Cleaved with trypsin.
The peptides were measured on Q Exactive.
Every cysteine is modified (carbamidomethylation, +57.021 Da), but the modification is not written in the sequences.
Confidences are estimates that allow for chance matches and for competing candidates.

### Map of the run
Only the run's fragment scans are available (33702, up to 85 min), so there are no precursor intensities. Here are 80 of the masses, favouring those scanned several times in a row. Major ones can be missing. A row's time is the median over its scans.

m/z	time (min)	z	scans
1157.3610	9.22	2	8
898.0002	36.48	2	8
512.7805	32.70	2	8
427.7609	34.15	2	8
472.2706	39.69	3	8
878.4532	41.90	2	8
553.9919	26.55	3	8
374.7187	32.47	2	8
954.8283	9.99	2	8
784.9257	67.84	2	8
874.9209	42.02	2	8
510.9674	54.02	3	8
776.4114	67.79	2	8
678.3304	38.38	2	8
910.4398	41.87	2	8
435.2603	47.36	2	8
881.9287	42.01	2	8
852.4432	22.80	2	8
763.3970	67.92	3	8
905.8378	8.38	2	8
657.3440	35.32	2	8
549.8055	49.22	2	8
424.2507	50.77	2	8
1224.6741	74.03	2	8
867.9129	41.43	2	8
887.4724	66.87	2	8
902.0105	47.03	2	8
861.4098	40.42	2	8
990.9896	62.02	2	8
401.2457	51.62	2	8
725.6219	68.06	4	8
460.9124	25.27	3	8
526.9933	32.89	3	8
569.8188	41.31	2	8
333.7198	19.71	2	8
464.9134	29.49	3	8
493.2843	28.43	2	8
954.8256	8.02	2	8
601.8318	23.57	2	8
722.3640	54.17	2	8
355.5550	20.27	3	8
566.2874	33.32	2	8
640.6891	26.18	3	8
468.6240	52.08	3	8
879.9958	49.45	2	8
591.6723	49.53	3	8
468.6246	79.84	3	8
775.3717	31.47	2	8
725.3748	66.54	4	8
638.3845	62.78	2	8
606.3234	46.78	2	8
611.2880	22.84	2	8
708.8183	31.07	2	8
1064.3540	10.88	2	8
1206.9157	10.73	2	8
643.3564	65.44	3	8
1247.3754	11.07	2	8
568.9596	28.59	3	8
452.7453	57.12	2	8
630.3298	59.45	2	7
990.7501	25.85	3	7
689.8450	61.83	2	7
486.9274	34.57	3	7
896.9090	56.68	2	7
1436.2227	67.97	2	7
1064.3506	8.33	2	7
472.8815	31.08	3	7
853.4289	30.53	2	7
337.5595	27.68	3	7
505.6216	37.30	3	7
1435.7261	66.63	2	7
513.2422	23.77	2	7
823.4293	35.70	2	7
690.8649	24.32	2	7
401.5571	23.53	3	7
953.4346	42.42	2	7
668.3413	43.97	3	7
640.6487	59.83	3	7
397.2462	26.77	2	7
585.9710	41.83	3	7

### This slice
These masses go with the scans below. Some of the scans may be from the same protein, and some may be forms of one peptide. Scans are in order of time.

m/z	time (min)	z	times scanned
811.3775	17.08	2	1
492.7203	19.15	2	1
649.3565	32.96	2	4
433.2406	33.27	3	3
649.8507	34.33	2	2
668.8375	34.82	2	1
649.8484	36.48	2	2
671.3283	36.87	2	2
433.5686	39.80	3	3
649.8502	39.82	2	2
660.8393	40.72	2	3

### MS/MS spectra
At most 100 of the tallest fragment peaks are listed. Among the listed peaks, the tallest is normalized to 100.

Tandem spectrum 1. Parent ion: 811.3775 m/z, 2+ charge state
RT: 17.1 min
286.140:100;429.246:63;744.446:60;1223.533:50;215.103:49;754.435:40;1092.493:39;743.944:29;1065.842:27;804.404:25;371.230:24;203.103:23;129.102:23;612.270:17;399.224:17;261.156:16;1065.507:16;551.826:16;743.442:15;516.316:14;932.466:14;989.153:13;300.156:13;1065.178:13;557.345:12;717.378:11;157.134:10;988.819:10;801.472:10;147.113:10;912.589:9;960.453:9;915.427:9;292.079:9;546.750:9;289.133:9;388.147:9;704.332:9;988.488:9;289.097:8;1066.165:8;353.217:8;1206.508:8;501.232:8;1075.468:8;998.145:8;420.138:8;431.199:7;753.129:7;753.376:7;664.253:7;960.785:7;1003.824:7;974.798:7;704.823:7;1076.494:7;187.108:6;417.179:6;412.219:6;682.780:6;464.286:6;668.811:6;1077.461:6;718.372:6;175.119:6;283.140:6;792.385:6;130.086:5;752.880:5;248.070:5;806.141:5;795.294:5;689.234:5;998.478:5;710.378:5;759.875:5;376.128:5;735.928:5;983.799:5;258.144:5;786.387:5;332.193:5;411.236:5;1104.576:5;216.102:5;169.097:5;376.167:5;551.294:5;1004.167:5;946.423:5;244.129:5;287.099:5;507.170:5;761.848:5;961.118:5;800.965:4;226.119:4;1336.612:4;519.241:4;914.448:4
Peptide candidates: {"VDAIMCQSCKPANK": "90%"}
Ion assignments: 129.102 y1-H2O, 130.086 y1-NH3, 147.113 y1, 169.097 internal PA, 187.108 a2, 215.103 b2, 244.129 y2-NH3, 248.070 internal SC, 258.144 a3, 261.156 y2, 283.140 internal PAN, 286.140 b3, 289.097 internal CQ, 289.133 internal CK, 292.079 internal MC, 300.156 internal DAI, 332.193 y3, 371.230 a4, 376.128 internal CQS, 376.167 internal SCK, 399.224 b4, 411.236 y4-H2O, 412.219 y4-NH3, 420.138 internal MCQ, 429.246 y4, 431.199 internal DAIM, 507.170 internal MCQS, 546.750 y9++, 557.345 y5, 612.270 y10++, 668.811 y11++, 704.332 y12++, 717.378 y6, 761.848 y13++, 786.387 y7-H2O, 804.404 y7, 914.448 y8-H2O, 932.466 y8, 1075.468 y9-NH3, 1092.493 y9, 1206.508 y10-NH3, 1223.533 y10, 1336.612 y11

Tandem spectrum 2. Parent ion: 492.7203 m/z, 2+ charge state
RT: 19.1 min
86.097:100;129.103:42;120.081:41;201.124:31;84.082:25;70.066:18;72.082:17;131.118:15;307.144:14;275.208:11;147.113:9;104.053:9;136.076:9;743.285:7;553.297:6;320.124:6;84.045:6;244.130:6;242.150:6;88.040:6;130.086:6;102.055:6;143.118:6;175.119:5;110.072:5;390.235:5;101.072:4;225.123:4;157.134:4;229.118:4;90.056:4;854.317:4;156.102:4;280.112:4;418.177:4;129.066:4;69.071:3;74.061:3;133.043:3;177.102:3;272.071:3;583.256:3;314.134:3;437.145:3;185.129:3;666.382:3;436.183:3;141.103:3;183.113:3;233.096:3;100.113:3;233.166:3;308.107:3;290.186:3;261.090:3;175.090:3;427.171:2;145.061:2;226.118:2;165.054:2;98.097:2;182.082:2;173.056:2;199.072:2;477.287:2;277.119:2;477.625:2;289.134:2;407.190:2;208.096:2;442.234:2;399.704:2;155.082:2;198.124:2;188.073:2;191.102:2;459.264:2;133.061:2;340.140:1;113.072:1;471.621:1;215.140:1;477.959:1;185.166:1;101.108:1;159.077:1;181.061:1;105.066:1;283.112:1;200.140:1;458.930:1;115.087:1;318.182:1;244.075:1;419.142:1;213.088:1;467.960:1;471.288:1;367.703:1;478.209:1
Peptide candidates: {"IQCFECK": "95%"}
Ion assignments: 84.045 immonium E-H2O, 84.082 immonium K-NH3, 86.097 immonium L/I, 101.072 immonium Q, 101.108 immonium K, 102.055 immonium E, 120.081 immonium F, 129.103 y1-H2O, 130.086 y1-NH3, 133.043 immonium C(cam), 147.113 y1, 225.123 b2-NH3, 242.150 b2, 289.134 y2-H2O, 307.144 y2, 418.177 y3-H2O, 427.171 y6-H2O++, 436.183 y3, 583.256 y4, 743.285 y5, 854.317 y6-NH3

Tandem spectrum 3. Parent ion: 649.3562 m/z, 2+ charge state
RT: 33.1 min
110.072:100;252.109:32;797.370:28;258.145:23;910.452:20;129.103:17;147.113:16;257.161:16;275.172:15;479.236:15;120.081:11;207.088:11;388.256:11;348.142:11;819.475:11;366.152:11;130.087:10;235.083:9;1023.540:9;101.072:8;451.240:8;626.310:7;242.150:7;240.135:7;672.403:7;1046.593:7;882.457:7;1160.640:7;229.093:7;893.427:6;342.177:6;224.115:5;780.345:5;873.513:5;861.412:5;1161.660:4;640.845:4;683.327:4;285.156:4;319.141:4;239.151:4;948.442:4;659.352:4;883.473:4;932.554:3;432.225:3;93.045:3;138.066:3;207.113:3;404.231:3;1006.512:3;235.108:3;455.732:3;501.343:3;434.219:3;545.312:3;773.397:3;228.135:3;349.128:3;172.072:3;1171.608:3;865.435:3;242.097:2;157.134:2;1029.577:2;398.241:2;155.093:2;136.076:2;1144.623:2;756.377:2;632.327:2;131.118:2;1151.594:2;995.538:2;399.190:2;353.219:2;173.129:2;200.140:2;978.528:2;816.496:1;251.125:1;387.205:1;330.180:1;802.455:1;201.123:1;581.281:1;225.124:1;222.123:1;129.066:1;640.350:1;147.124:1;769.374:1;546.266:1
Peptide candidates: {"HNNIFGNILQK": "99%"}
Ion assignments: 101.072 immonium Q, 110.072 immonium H, 120.081 immonium F, 129.103 y1-H2O, 130.087 y1-NH3, 147.113 y1, 172.072 internal GN, 200.140 internal NI-CO, 224.115 a2, 228.135 internal NI, 229.093 internal NN, 235.083 b2-NH3, 242.150 internal LQ, 252.109 b2, 257.161 y2-H2O, 258.145 y2-NH3, 275.172 y2, 285.156 internal GNI, 319.141 internal FGN, 342.177 internal NNI, 348.142 b3-H2O, 349.128 b3-NH3, 366.152 b3, 388.256 y3, 398.241 internal GNIL, 399.190 b7++, 432.225 internal NIFG, 451.240 a4, 455.732 b8++, 479.236 b4, 501.343 y4, 626.310 b5, 640.350 prec-H2O++, 640.845 prec-NH3++, 672.403 y6, 683.327 b6, 769.374 a7, 780.345 b7-NH3, 797.370 b7, 802.455 y7-NH3, 819.475 y7, 882.457 a8, 893.427 b8-NH3, 910.452 b8, 932.554 y8, 995.538 a9, 1006.512 b9-NH3, 1023.540 b9, 1029.577 y9-NH3, 1046.593 y9, 1151.594 b10, 1160.640 y10

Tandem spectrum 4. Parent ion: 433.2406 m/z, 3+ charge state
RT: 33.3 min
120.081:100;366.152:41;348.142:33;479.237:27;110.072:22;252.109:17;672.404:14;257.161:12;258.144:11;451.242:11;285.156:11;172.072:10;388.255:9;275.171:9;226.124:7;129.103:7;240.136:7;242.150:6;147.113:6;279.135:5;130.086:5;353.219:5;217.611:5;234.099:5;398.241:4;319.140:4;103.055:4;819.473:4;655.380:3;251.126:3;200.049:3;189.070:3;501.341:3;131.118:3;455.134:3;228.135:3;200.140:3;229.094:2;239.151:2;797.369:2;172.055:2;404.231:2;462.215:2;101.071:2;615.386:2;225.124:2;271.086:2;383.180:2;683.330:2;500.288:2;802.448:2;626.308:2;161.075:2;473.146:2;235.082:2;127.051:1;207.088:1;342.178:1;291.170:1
Same neutral mass as scan 3, in a different charge state and at about the same time. The peaks in common include scan 3's b6, b7, y1, y2, y3, y4, y6 and y7.
Peptide candidates: {"HNNIFGNILQK": "99%"}
Ion assignments: 101.071 immonium Q, 110.072 immonium H, 120.081 immonium F, 129.103 y1-H2O, 130.086 y1-NH3, 147.113 y1, 172.072 internal GN, 200.140 internal NI-CO, 228.135 internal NI, 229.094 internal NN, 234.099 b2-H2O, 235.082 b2-NH3, 242.150 internal LQ, 252.109 b2, 257.161 y2-H2O, 258.144 y2-NH3, 275.171 y2, 285.156 internal GNI, 319.140 internal FGN, 342.178 internal NNI, 348.142 b3-H2O, 366.152 b3, 388.255 y3, 398.241 internal GNIL, 451.242 a4, 462.215 b4-NH3, 479.237 b4, 501.341 y4, 615.386 y5, 626.308 b5, 655.380 y6-NH3, 672.404 y6, 683.330 b6, 797.369 b7, 802.448 y7-NH3, 819.473 y7

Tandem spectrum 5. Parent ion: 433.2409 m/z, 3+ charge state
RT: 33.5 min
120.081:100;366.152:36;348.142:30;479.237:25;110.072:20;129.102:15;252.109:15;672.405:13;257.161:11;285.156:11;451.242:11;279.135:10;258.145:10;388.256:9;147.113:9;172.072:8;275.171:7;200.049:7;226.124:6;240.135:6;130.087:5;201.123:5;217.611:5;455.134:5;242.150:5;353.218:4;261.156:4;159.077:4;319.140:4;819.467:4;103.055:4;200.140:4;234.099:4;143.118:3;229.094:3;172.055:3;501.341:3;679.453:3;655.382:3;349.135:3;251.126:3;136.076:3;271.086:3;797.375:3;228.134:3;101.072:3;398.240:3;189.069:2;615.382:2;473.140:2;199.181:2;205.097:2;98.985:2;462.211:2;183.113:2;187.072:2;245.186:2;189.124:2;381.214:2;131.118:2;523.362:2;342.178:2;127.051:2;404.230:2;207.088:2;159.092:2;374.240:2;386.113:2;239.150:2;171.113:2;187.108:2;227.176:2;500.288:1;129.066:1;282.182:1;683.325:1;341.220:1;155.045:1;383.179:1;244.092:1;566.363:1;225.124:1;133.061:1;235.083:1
Same precursor as scan 4 and at about the same time. Shared peaks include that scan's b7, y1, y2, y3, y4, y5, y6 and y7.
Peptide candidates: {"HNNIFGNILQK": "99%"}
Ion assignments: 101.072 immonium Q, 110.072 immonium H, 120.081 immonium F, 129.102 y1-H2O, 130.087 y1-NH3, 147.113 y1, 172.072 internal GN, 199.181 internal IL-CO, 200.140 internal NI-CO, 205.097 internal FG, 227.176 internal IL, 228.134 internal NI, 229.094 internal NN, 234.099 b2-H2O, 235.083 b2-NH3, 242.150 internal LQ, 252.109 b2, 257.161 y2-H2O, 258.145 y2-NH3, 275.171 y2, 285.156 internal GNI, 319.140 internal FGN, 341.220 internal NIL, 342.178 internal NNI, 348.142 b3-H2O, 366.152 b3, 388.256 y3, 398.240 internal GNIL, 451.242 a4, 462.211 b4-NH3, 479.237 b4, 501.341 y4, 615.382 y5, 655.382 y6-NH3, 672.405 y6, 683.325 b6, 797.375 b7, 819.467 y7

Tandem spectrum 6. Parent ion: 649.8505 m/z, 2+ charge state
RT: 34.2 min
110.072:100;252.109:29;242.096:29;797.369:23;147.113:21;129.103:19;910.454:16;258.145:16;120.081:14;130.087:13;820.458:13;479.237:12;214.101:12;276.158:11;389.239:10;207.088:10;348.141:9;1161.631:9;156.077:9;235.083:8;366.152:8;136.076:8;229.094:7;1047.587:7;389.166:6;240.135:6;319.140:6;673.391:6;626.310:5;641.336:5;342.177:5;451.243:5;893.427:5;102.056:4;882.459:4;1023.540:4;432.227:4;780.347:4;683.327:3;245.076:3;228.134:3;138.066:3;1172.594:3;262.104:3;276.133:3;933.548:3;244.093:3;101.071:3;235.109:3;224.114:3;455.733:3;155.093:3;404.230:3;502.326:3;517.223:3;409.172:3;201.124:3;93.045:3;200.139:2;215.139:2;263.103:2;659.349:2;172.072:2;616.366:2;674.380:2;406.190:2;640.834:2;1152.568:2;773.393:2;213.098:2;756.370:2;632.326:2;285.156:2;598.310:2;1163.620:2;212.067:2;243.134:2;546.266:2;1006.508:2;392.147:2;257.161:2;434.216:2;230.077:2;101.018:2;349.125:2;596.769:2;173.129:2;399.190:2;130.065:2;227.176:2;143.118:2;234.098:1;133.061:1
Compared with scan 5, this peptide measures about 0.99 Da heavier. Shared peaks include that scan's b2, b3, b4, b6, b7 and y1. Moved by the same mass: scan 5's y2 to 276.158, y3 to 389.239, y4 to 502.326, y5 to 616.366, y6 to 673.391.
Peptide candidates: {"HNNIFGNILQ[Deamidated]K": "99%"}
Ion assignments: 110.072 immonium H, 120.081 immonium F, 129.103 y1-H2O, 130.087 y1-NH3, 147.113 y1, 172.072 internal GN, 200.139 internal NI-CO, 215.139 internal LQ[Deamidated]-CO, 224.114 a2, 227.176 internal IL, 228.134 internal NI, 229.094 internal NN, 234.098 b2-H2O, 235.083 b2-NH3, 243.134 internal LQ[Deamidated], 252.109 b2, 258.145 y2-H2O, 276.158 y2, 285.156 internal GNI, 319.140 internal FGN, 342.177 internal NNI, 348.141 b3-H2O, 349.125 b3-NH3, 366.152 b3, 389.239 y3, 399.190 b7++, 432.227 internal NIFG, 451.243 a4, 455.733 b8++, 479.237 b4, 502.326 y4, 598.310 a5, 616.366 y5, 626.310 b5, 641.336 prec-NH3++, 673.391 y6, 683.327 b6, 780.347 b7-NH3, 797.369 b7, 820.458 y7, 882.459 a8, 893.427 b8-NH3, 910.454 b8, 933.548 y8, 1006.508 b9-NH3, 1023.540 b9, 1047.587 y9, 1161.631 y10

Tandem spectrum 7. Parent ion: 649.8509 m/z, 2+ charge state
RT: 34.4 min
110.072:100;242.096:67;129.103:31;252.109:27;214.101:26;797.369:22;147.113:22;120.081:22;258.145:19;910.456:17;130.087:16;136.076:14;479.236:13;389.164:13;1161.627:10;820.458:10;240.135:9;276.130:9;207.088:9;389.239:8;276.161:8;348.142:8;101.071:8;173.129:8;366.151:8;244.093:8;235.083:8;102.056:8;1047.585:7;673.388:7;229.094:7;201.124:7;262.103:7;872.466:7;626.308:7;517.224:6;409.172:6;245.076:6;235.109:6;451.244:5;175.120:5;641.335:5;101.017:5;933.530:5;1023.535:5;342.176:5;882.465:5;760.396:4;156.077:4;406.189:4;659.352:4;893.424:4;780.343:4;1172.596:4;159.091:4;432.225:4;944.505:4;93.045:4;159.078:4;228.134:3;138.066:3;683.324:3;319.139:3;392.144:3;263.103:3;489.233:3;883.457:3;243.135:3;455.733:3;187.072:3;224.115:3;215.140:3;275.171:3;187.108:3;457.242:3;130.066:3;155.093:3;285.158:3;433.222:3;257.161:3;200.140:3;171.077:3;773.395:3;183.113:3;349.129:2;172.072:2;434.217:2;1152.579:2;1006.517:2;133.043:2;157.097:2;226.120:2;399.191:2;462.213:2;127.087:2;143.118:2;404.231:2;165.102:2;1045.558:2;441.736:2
The same precursor as scan 6 and at about the same time. Shared peaks include that scan's b8++, b9, y1, y3, y6, y7, y9 and y10.
Peptide candidates: {"HNNIFGNILQ[Deamidated]K": "98%"}
Ion assignments: 110.072 immonium H, 120.081 immonium F, 129.103 y1-H2O, 130.087 y1-NH3, 147.113 y1, 172.072 internal GN, 200.140 internal NI-CO, 215.140 internal LQ[Deamidated]-CO, 224.115 a2, 228.134 internal NI, 229.094 internal NN, 235.083 b2-NH3, 243.135 internal LQ[Deamidated], 252.109 b2, 258.145 y2-H2O, 285.158 internal GNI, 319.139 internal FGN, 342.176 internal NNI, 348.142 b3-H2O, 349.129 b3-NH3, 366.151 b3, 389.239 y3, 399.191 b7++, 432.225 internal NIFG, 451.244 a4, 455.733 b8++, 462.213 b4-NH3, 479.236 b4, 626.308 b5, 641.335 prec-NH3++, 673.388 y6, 683.324 b6, 780.343 b7-NH3, 797.369 b7, 820.458 y7, 882.465 a8, 893.424 b8-NH3, 910.456 b8, 1006.517 b9-NH3, 1023.535 b9, 1047.585 y9, 1152.579 b10, 1161.627 y10

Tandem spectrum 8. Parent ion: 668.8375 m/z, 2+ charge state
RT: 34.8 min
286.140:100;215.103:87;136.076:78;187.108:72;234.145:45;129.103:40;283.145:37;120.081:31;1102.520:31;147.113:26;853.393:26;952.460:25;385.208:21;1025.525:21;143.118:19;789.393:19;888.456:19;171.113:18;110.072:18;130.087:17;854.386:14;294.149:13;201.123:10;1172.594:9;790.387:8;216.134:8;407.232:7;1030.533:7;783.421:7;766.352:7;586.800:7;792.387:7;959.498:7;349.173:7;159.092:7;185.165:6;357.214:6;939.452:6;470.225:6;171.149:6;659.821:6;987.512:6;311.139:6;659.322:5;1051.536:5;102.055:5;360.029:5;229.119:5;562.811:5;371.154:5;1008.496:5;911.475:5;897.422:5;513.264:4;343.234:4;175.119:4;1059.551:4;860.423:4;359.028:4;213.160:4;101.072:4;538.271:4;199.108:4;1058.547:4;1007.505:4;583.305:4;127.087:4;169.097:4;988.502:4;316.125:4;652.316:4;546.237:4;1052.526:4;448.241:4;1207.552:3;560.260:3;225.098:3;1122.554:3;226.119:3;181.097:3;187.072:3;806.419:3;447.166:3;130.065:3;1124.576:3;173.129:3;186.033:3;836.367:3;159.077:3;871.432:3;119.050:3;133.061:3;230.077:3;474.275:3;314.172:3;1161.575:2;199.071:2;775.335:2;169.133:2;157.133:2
Peptide candidates: {"DVAVVSNNMLM[Oxidation]K": "99%"}
Ion assignments: 129.103 y1-H2O, 130.087 y1-NH3, 147.113 y1, 187.108 a2, 215.103 b2, 286.140 b3, 294.149 y2, 316.125 internal SNN, 343.234 y3-CH4SO, 357.214 a4, 385.208 b4, 407.232 y3, 447.166 internal SNNM, 474.275 y4-CH4SO, 538.271 y4, 652.316 y5, 766.352 y6, 789.393 y7-CH4SO, 836.367 y7-NH3, 853.393 y7, 888.456 y8-CH4SO, 952.460 y8, 1051.536 y9

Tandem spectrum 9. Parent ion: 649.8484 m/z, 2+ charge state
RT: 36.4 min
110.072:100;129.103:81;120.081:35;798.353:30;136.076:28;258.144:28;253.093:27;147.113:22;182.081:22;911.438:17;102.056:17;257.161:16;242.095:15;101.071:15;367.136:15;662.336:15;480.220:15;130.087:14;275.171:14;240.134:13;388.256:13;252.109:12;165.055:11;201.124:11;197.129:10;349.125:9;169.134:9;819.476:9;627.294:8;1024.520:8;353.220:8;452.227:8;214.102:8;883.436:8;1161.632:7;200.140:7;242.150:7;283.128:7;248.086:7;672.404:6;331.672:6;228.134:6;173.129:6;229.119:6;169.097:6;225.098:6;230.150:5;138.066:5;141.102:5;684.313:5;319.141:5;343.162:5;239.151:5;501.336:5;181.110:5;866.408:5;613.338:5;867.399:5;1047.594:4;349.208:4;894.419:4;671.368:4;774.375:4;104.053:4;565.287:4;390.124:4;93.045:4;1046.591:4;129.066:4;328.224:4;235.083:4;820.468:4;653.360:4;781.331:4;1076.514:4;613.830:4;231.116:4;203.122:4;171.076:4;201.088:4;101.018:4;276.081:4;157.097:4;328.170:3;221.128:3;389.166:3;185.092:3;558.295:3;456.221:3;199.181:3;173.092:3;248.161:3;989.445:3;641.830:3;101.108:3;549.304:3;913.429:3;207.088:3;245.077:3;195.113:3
Against scan 5, the neutral mass is about 0.98 Da heavier. Recurring here: scan 5's y1, y2, y3, y4, y6 and y7. Shifted by that mass: scan 5's b2 to 253.093, b3 to 367.136, b4 to 480.220, b6 to 684.313, b7 to 798.353.
Peptide candidates: {"HN[Deamidated]NIFGNILQK": "70%", "HNN[Deamidated]IFGNILQK": "30%"}
Too few site-determining ions to place the modification firmly.
Ion assignments for the first candidate: 101.071 immonium Q, 101.108 immonium K, 110.072 immonium H, 120.081 immonium F, 129.103 y1-H2O, 130.087 y1-NH3, 147.113 y1, 200.140 internal NI-CO, 225.098 a2, 228.134 internal NI, 235.083 b2-H2O, 242.150 internal LQ, 253.093 b2, 257.161 y2-H2O, 258.144 y2-NH3, 275.171 y2, 319.141 internal FGN, 343.162 internal N[Deamidated]NI, 349.125 b3-H2O, 367.136 b3, 388.256 y3, 452.227 a4, 456.221 b8++, 480.220 b4, 501.336 y4, 627.294 b5, 672.404 y6, 684.313 b6, 781.331 b7-NH3, 798.353 b7, 819.476 y7, 883.436 a8, 894.419 b8-NH3, 911.438 b8, 1024.520 b9, 1046.591 y9, 1047.594 y9 isotope, 1161.632 y10

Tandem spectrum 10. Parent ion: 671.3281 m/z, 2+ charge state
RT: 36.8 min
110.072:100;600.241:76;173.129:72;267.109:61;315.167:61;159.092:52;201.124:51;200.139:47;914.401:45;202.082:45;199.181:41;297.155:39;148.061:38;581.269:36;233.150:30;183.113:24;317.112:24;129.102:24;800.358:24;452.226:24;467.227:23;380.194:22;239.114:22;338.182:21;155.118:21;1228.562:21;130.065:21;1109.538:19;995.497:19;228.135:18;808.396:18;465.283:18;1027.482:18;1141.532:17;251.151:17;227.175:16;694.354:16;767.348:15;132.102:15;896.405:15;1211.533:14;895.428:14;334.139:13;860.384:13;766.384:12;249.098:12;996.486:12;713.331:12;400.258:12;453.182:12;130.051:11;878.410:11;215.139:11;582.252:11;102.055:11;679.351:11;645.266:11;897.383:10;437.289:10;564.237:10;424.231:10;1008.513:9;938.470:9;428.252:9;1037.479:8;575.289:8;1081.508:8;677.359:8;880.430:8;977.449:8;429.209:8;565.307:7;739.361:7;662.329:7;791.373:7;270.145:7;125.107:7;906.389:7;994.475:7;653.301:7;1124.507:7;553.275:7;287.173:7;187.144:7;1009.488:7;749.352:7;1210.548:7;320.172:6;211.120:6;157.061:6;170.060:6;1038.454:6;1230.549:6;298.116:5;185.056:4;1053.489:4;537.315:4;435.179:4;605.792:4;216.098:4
Peptide candidates: {"LSNLNSLHEWE": "99%"}
Ion assignments: 102.055 immonium E, 110.072 immonium H, 130.051 y1-H2O, 148.061 y1, 159.092 immonium W, 173.129 a2, 183.113 b2-H2O, 200.139 internal NL-CO, 201.124 b2, 202.082 internal SN, 228.135 internal NL, 239.114 internal HE-CO, 249.098 internal HE-H2O, 251.151 internal LH, 267.109 internal HE, 287.173 a3, 297.155 b3-H2O, 315.167 b3, 320.172 internal SLH-H2O, 334.139 y2, 338.182 internal SLH, 380.194 internal LHE, 400.258 a4, 428.252 b4, 429.209 internal SNLN, 452.226 internal NSLH, 467.227 internal SLHE, 600.241 y4, 713.331 y5, 800.358 y6, 897.383 y7-NH3, 914.401 y7, 1008.513 b9, 1027.482 y8, 1124.507 y9-NH3, 1141.532 y9, 1210.548 y10-H2O, 1211.533 y10-NH3, 1228.562 y10

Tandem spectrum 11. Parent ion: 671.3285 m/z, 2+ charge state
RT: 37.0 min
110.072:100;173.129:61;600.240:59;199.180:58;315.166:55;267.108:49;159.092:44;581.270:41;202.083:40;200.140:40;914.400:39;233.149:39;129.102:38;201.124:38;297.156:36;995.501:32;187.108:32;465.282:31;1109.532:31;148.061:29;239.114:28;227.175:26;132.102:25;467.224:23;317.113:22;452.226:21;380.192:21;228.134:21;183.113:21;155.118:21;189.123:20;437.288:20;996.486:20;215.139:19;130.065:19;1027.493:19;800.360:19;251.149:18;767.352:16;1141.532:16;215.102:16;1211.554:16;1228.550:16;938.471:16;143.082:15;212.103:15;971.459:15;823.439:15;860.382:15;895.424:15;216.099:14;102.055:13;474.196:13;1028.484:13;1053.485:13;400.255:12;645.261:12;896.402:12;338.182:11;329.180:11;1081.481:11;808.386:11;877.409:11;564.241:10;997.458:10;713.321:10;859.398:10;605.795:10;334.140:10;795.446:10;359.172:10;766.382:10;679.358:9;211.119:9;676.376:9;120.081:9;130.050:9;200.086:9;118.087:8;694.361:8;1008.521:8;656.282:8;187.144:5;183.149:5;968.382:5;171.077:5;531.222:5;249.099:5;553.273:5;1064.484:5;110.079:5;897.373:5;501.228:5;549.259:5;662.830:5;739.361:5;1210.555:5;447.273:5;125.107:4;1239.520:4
The same precursor as scan 10 and at about the same time. Recurring here: that scan's y2, y4, y5, y6, y7, y8, y9 and y10.
Peptide candidates: {"LSNLNSLHEWE": "99%"}
Ion assignments: 102.055 immonium E, 110.072 immonium H, 130.050 y1-H2O, 148.061 y1, 159.092 immonium W, 173.129 a2, 183.113 b2-H2O, 201.124 b2, 297.156 b3-H2O, 315.166 b3, 334.140 y2, 338.182 internal SLH, 380.192 internal LHE, 452.226 internal NSLH, 467.224 internal SLHE, 600.240 y4, 713.321 y5, 800.360 y6, 896.402 y7-H2O, 897.373 y7-NH3, 914.400 y7, 1008.521 b9, 1027.493 y8, 1141.532 y9, 1210.555 y10-H2O, 1228.550 y10

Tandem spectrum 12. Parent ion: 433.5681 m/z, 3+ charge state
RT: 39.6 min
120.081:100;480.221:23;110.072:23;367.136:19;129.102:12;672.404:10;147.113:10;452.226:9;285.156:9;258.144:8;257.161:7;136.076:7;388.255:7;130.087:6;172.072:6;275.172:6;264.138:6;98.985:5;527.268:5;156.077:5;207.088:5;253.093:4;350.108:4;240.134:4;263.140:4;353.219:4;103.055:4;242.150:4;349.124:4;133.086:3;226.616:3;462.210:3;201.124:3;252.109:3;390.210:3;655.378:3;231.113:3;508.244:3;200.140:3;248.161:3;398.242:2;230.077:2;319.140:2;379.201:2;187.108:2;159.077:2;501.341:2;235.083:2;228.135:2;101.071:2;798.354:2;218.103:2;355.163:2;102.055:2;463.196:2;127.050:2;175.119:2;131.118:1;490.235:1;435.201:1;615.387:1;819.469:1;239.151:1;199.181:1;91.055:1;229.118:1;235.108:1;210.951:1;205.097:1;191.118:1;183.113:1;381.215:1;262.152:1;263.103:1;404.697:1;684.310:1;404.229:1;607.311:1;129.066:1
Against scan 5, the neutral mass is about 0.98 Da heavier. Recurring here: that scan's y1, y2, y3, y4, y5, y6 and y7. Moved by the same mass: that scan's b2 to 253.093, b3 to 367.136, b4 to 480.221, b6 to 684.310, b7 to 798.354.
Peptide candidates: {"HN[Deamidated]NIFGNILQK": "80%", "HNN[Deamidated]IFGNILQK": "20%"}
Too few site-determining ions to place the modification firmly.
Ion assignments for the first candidate: 101.071 immonium Q, 110.072 immonium H, 120.081 immonium F, 127.050 b2++, 129.102 y1-H2O, 130.087 y1-NH3, 147.113 y1, 172.072 internal GN, 200.140 internal NI-CO, 205.097 internal FG, 228.135 internal NI, 230.077 internal N[Deamidated]N, 235.083 b2-H2O, 242.150 internal LQ, 253.093 b2, 257.161 y2-H2O, 258.144 y2-NH3, 275.172 y2, 285.156 internal GNI, 319.140 internal FGN, 349.124 b3-H2O, 350.108 b3-NH3, 367.136 b3, 388.255 y3, 398.242 internal GNIL, 452.226 a4, 462.210 b4-H2O, 463.196 b4-NH3, 480.221 b4, 501.341 y4, 615.387 y5, 655.378 y6-NH3, 672.404 y6, 684.310 b6, 798.354 b7, 819.469 y7

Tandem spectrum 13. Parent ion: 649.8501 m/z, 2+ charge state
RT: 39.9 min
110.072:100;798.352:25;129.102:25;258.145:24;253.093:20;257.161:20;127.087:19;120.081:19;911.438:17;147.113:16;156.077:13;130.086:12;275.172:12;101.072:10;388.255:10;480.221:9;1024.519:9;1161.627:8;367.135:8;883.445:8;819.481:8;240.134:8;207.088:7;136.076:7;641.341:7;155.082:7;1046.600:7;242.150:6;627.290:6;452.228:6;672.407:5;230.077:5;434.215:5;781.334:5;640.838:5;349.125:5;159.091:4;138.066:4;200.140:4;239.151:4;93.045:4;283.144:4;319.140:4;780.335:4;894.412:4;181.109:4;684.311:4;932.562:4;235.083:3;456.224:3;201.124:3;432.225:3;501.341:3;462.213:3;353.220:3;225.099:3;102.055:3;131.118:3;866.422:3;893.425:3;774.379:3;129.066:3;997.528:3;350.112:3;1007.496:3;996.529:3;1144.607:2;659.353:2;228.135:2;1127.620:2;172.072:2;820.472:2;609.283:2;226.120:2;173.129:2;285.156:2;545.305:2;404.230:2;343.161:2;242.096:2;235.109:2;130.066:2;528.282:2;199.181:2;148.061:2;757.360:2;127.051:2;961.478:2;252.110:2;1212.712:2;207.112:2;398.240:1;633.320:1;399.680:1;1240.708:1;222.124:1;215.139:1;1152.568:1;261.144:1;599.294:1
Relative to scan 5, this peptide measures about 0.98 Da heavier. The peaks in common include scan 5's y1, y2, y3, y4, y6 and y7. Shifted by that mass: that scan's b2 to 253.093, b3 to 367.135, b4 to 480.221, b6 to 684.311, b7 to 798.352.
Peptide candidates: {"HN[Deamidated]NIFGNILQK": "99%"}
Ion assignments: 101.072 immonium Q, 110.072 immonium H, 120.081 immonium F, 129.102 y1-H2O, 130.086 y1-NH3, 147.113 y1, 172.072 internal GN, 200.140 internal NI-CO, 225.099 a2, 228.135 internal NI, 230.077 internal N[Deamidated]N, 235.083 b2-H2O, 242.150 internal LQ, 253.093 b2, 257.161 y2-H2O, 258.145 y2-NH3, 275.172 y2, 285.156 internal GNI, 319.140 internal FGN, 343.161 internal N[Deamidated]NI, 349.125 b3-H2O, 350.112 b3-NH3, 367.135 b3, 388.255 y3, 398.240 internal GNIL, 399.680 b7++, 432.225 internal NIFG, 452.228 a4, 456.224 b8++, 462.213 b4-H2O, 480.221 b4, 501.341 y4, 599.294 a5, 609.283 b5-H2O, 627.290 b5, 640.838 prec-H2O++, 641.341 prec-H2O++ isotope, 672.407 y6, 684.311 b6, 781.334 b7-NH3, 798.352 b7, 819.481 y7, 883.445 a8, 893.425 b8-H2O, 894.412 b8-NH3, 911.438 b8, 932.562 y8, 996.529 a9, 997.528 a9 isotope, 1007.496 b9-NH3, 1024.519 b9, 1046.600 y9, 1144.607 y10-NH3, 1161.627 y10

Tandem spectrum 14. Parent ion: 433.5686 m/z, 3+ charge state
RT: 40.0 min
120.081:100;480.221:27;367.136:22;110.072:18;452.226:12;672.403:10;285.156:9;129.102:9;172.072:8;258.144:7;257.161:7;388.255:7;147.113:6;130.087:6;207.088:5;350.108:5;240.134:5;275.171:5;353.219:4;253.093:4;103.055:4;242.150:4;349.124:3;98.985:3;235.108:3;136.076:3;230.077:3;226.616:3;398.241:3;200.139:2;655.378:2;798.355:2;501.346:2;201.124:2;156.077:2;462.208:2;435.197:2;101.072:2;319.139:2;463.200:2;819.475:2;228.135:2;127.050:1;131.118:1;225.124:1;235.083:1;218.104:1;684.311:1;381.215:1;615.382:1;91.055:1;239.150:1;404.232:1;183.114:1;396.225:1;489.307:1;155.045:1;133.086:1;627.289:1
The same neutral mass as scan 13, at another charge and at about the same time. The peaks in common include that scan's b5, b6, b7, y1, y2, y3, y6 and y7.
Peptide candidates: {"HN[Deamidated]NIFGNILQK": "95%"}
Ion assignments: 101.072 immonium Q, 110.072 immonium H, 120.081 immonium F, 127.050 b2++, 129.102 y1-H2O, 130.087 y1-NH3, 147.113 y1, 172.072 internal GN, 200.139 internal NI-CO, 228.135 internal NI, 230.077 internal N[Deamidated]N, 235.083 b2-H2O, 242.150 internal LQ, 253.093 b2, 257.161 y2-H2O, 258.144 y2-NH3, 275.171 y2, 285.156 internal GNI, 319.139 internal FGN, 349.124 b3-H2O, 350.108 b3-NH3, 367.136 b3, 388.255 y3, 398.241 internal GNIL, 452.226 a4, 462.208 b4-H2O, 480.221 b4, 615.382 y5, 627.289 b5, 655.378 y6-NH3, 672.403 y6, 684.311 b6, 798.355 b7, 819.475 y7

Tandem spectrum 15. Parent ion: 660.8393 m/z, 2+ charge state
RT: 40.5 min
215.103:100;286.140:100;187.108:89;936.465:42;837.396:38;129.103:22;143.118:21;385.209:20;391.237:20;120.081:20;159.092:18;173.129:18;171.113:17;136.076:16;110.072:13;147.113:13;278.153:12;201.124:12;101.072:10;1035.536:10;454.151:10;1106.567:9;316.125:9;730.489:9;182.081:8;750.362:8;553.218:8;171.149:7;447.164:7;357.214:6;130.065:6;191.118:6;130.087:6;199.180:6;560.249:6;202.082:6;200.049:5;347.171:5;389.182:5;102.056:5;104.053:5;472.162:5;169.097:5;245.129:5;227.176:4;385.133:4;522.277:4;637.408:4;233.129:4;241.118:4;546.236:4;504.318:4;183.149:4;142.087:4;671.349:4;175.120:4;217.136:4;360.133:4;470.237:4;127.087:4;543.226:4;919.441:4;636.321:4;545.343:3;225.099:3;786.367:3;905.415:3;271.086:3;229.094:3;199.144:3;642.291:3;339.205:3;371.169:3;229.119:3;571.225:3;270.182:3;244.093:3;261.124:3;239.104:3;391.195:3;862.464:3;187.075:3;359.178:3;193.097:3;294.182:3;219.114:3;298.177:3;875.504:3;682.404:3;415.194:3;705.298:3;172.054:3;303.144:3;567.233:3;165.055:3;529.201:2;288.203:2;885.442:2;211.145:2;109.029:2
Relative to scan 8, this peptide measures about 16.00 Da lighter. Recurring here: that scan's b2, b3, b4 and y1. Shifted by that mass: that scan's y2 to 278.153, y3 to 391.237, y4 to 522.277, y5 to 636.321, y6 to 750.362.
Peptide candidates: {"DVAVVSNNMLMK": "99%"}
Ion assignments: 104.053 immonium M, 129.103 y1-H2O, 130.087 y1-NH3, 143.118 internal VA-CO, 147.113 y1, 171.113 internal VA, 171.149 internal VV-CO, 187.108 a2, 199.144 internal VV, 202.082 internal SN, 215.103 b2, 229.094 internal NN, 261.124 y2-NH3, 270.182 internal VAV, 278.153 y2, 286.140 b3, 316.125 internal SNN, 357.214 a4, 359.178 internal NML, 360.133 internal NNM, 385.209 b4, 391.237 y3, 415.194 internal VSNN, 447.164 internal SNNM, 522.277 y4, 636.321 y5, 750.362 y6, 837.396 y7, 919.441 y8-NH3, 936.465 y8, 1035.536 y9, 1106.567 y10

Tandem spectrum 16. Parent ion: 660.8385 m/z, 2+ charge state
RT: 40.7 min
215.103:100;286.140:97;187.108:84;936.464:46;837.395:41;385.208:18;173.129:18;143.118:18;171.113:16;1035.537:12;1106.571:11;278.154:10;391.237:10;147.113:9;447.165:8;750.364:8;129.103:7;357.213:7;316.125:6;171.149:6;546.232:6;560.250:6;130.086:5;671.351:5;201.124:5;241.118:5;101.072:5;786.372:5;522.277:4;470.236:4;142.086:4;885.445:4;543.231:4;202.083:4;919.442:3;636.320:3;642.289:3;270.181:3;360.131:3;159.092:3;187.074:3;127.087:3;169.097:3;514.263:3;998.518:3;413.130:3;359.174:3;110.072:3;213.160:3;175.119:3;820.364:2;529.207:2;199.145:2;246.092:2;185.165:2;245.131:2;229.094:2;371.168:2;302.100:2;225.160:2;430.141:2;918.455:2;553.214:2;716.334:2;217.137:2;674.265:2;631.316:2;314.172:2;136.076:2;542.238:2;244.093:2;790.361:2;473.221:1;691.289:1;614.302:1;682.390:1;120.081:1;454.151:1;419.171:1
The same precursor as scan 15 and at about the same time. The peaks in common include scan 15's y3, y4, y5, y6, y7, y8, y9 and y10.
Peptide candidates: {"DVAVVSNNMLMK": "99%"}
Ion assignments: 129.103 y1-H2O, 130.086 y1-NH3, 143.118 internal VA-CO, 147.113 y1, 171.113 internal VA, 171.149 internal VV-CO, 187.108 a2, 199.145 internal VV, 202.083 internal SN, 215.103 b2, 217.137 internal ML-CO, 229.094 internal NN, 245.131 internal ML, 246.092 internal NM, 270.181 internal VAV, 278.154 y2, 286.140 b3, 316.125 internal SNN, 357.213 a4, 359.174 internal NML, 360.131 internal NNM, 385.208 b4, 391.237 y3, 447.165 internal SNNM, 473.221 internal NNML, 522.277 y4, 636.320 y5, 750.364 y6, 820.364 y7-NH3, 837.395 y7, 918.455 y8-H2O, 919.442 y8-NH3, 936.464 y8, 1035.537 y9, 1106.571 y10

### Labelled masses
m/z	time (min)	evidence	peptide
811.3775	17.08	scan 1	VDAIMCQSCKPANK
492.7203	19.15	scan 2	IQCFECK
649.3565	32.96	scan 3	HNNIFGNILQK
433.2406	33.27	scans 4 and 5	HNNIFGNILQK
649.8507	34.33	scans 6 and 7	HNNIFGNILQ[Deamidated]K
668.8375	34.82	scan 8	DVAVVSNNMLM[Oxidation]K
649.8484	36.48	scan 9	HN[Deamidated]NIFGNILQK (site uncertain)
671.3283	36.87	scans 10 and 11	LSNLNSLHEWE
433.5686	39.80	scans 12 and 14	HN[Deamidated]NIFGNILQK
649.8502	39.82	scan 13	HN[Deamidated]NIFGNILQK
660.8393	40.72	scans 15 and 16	DVAVVSNNMLMK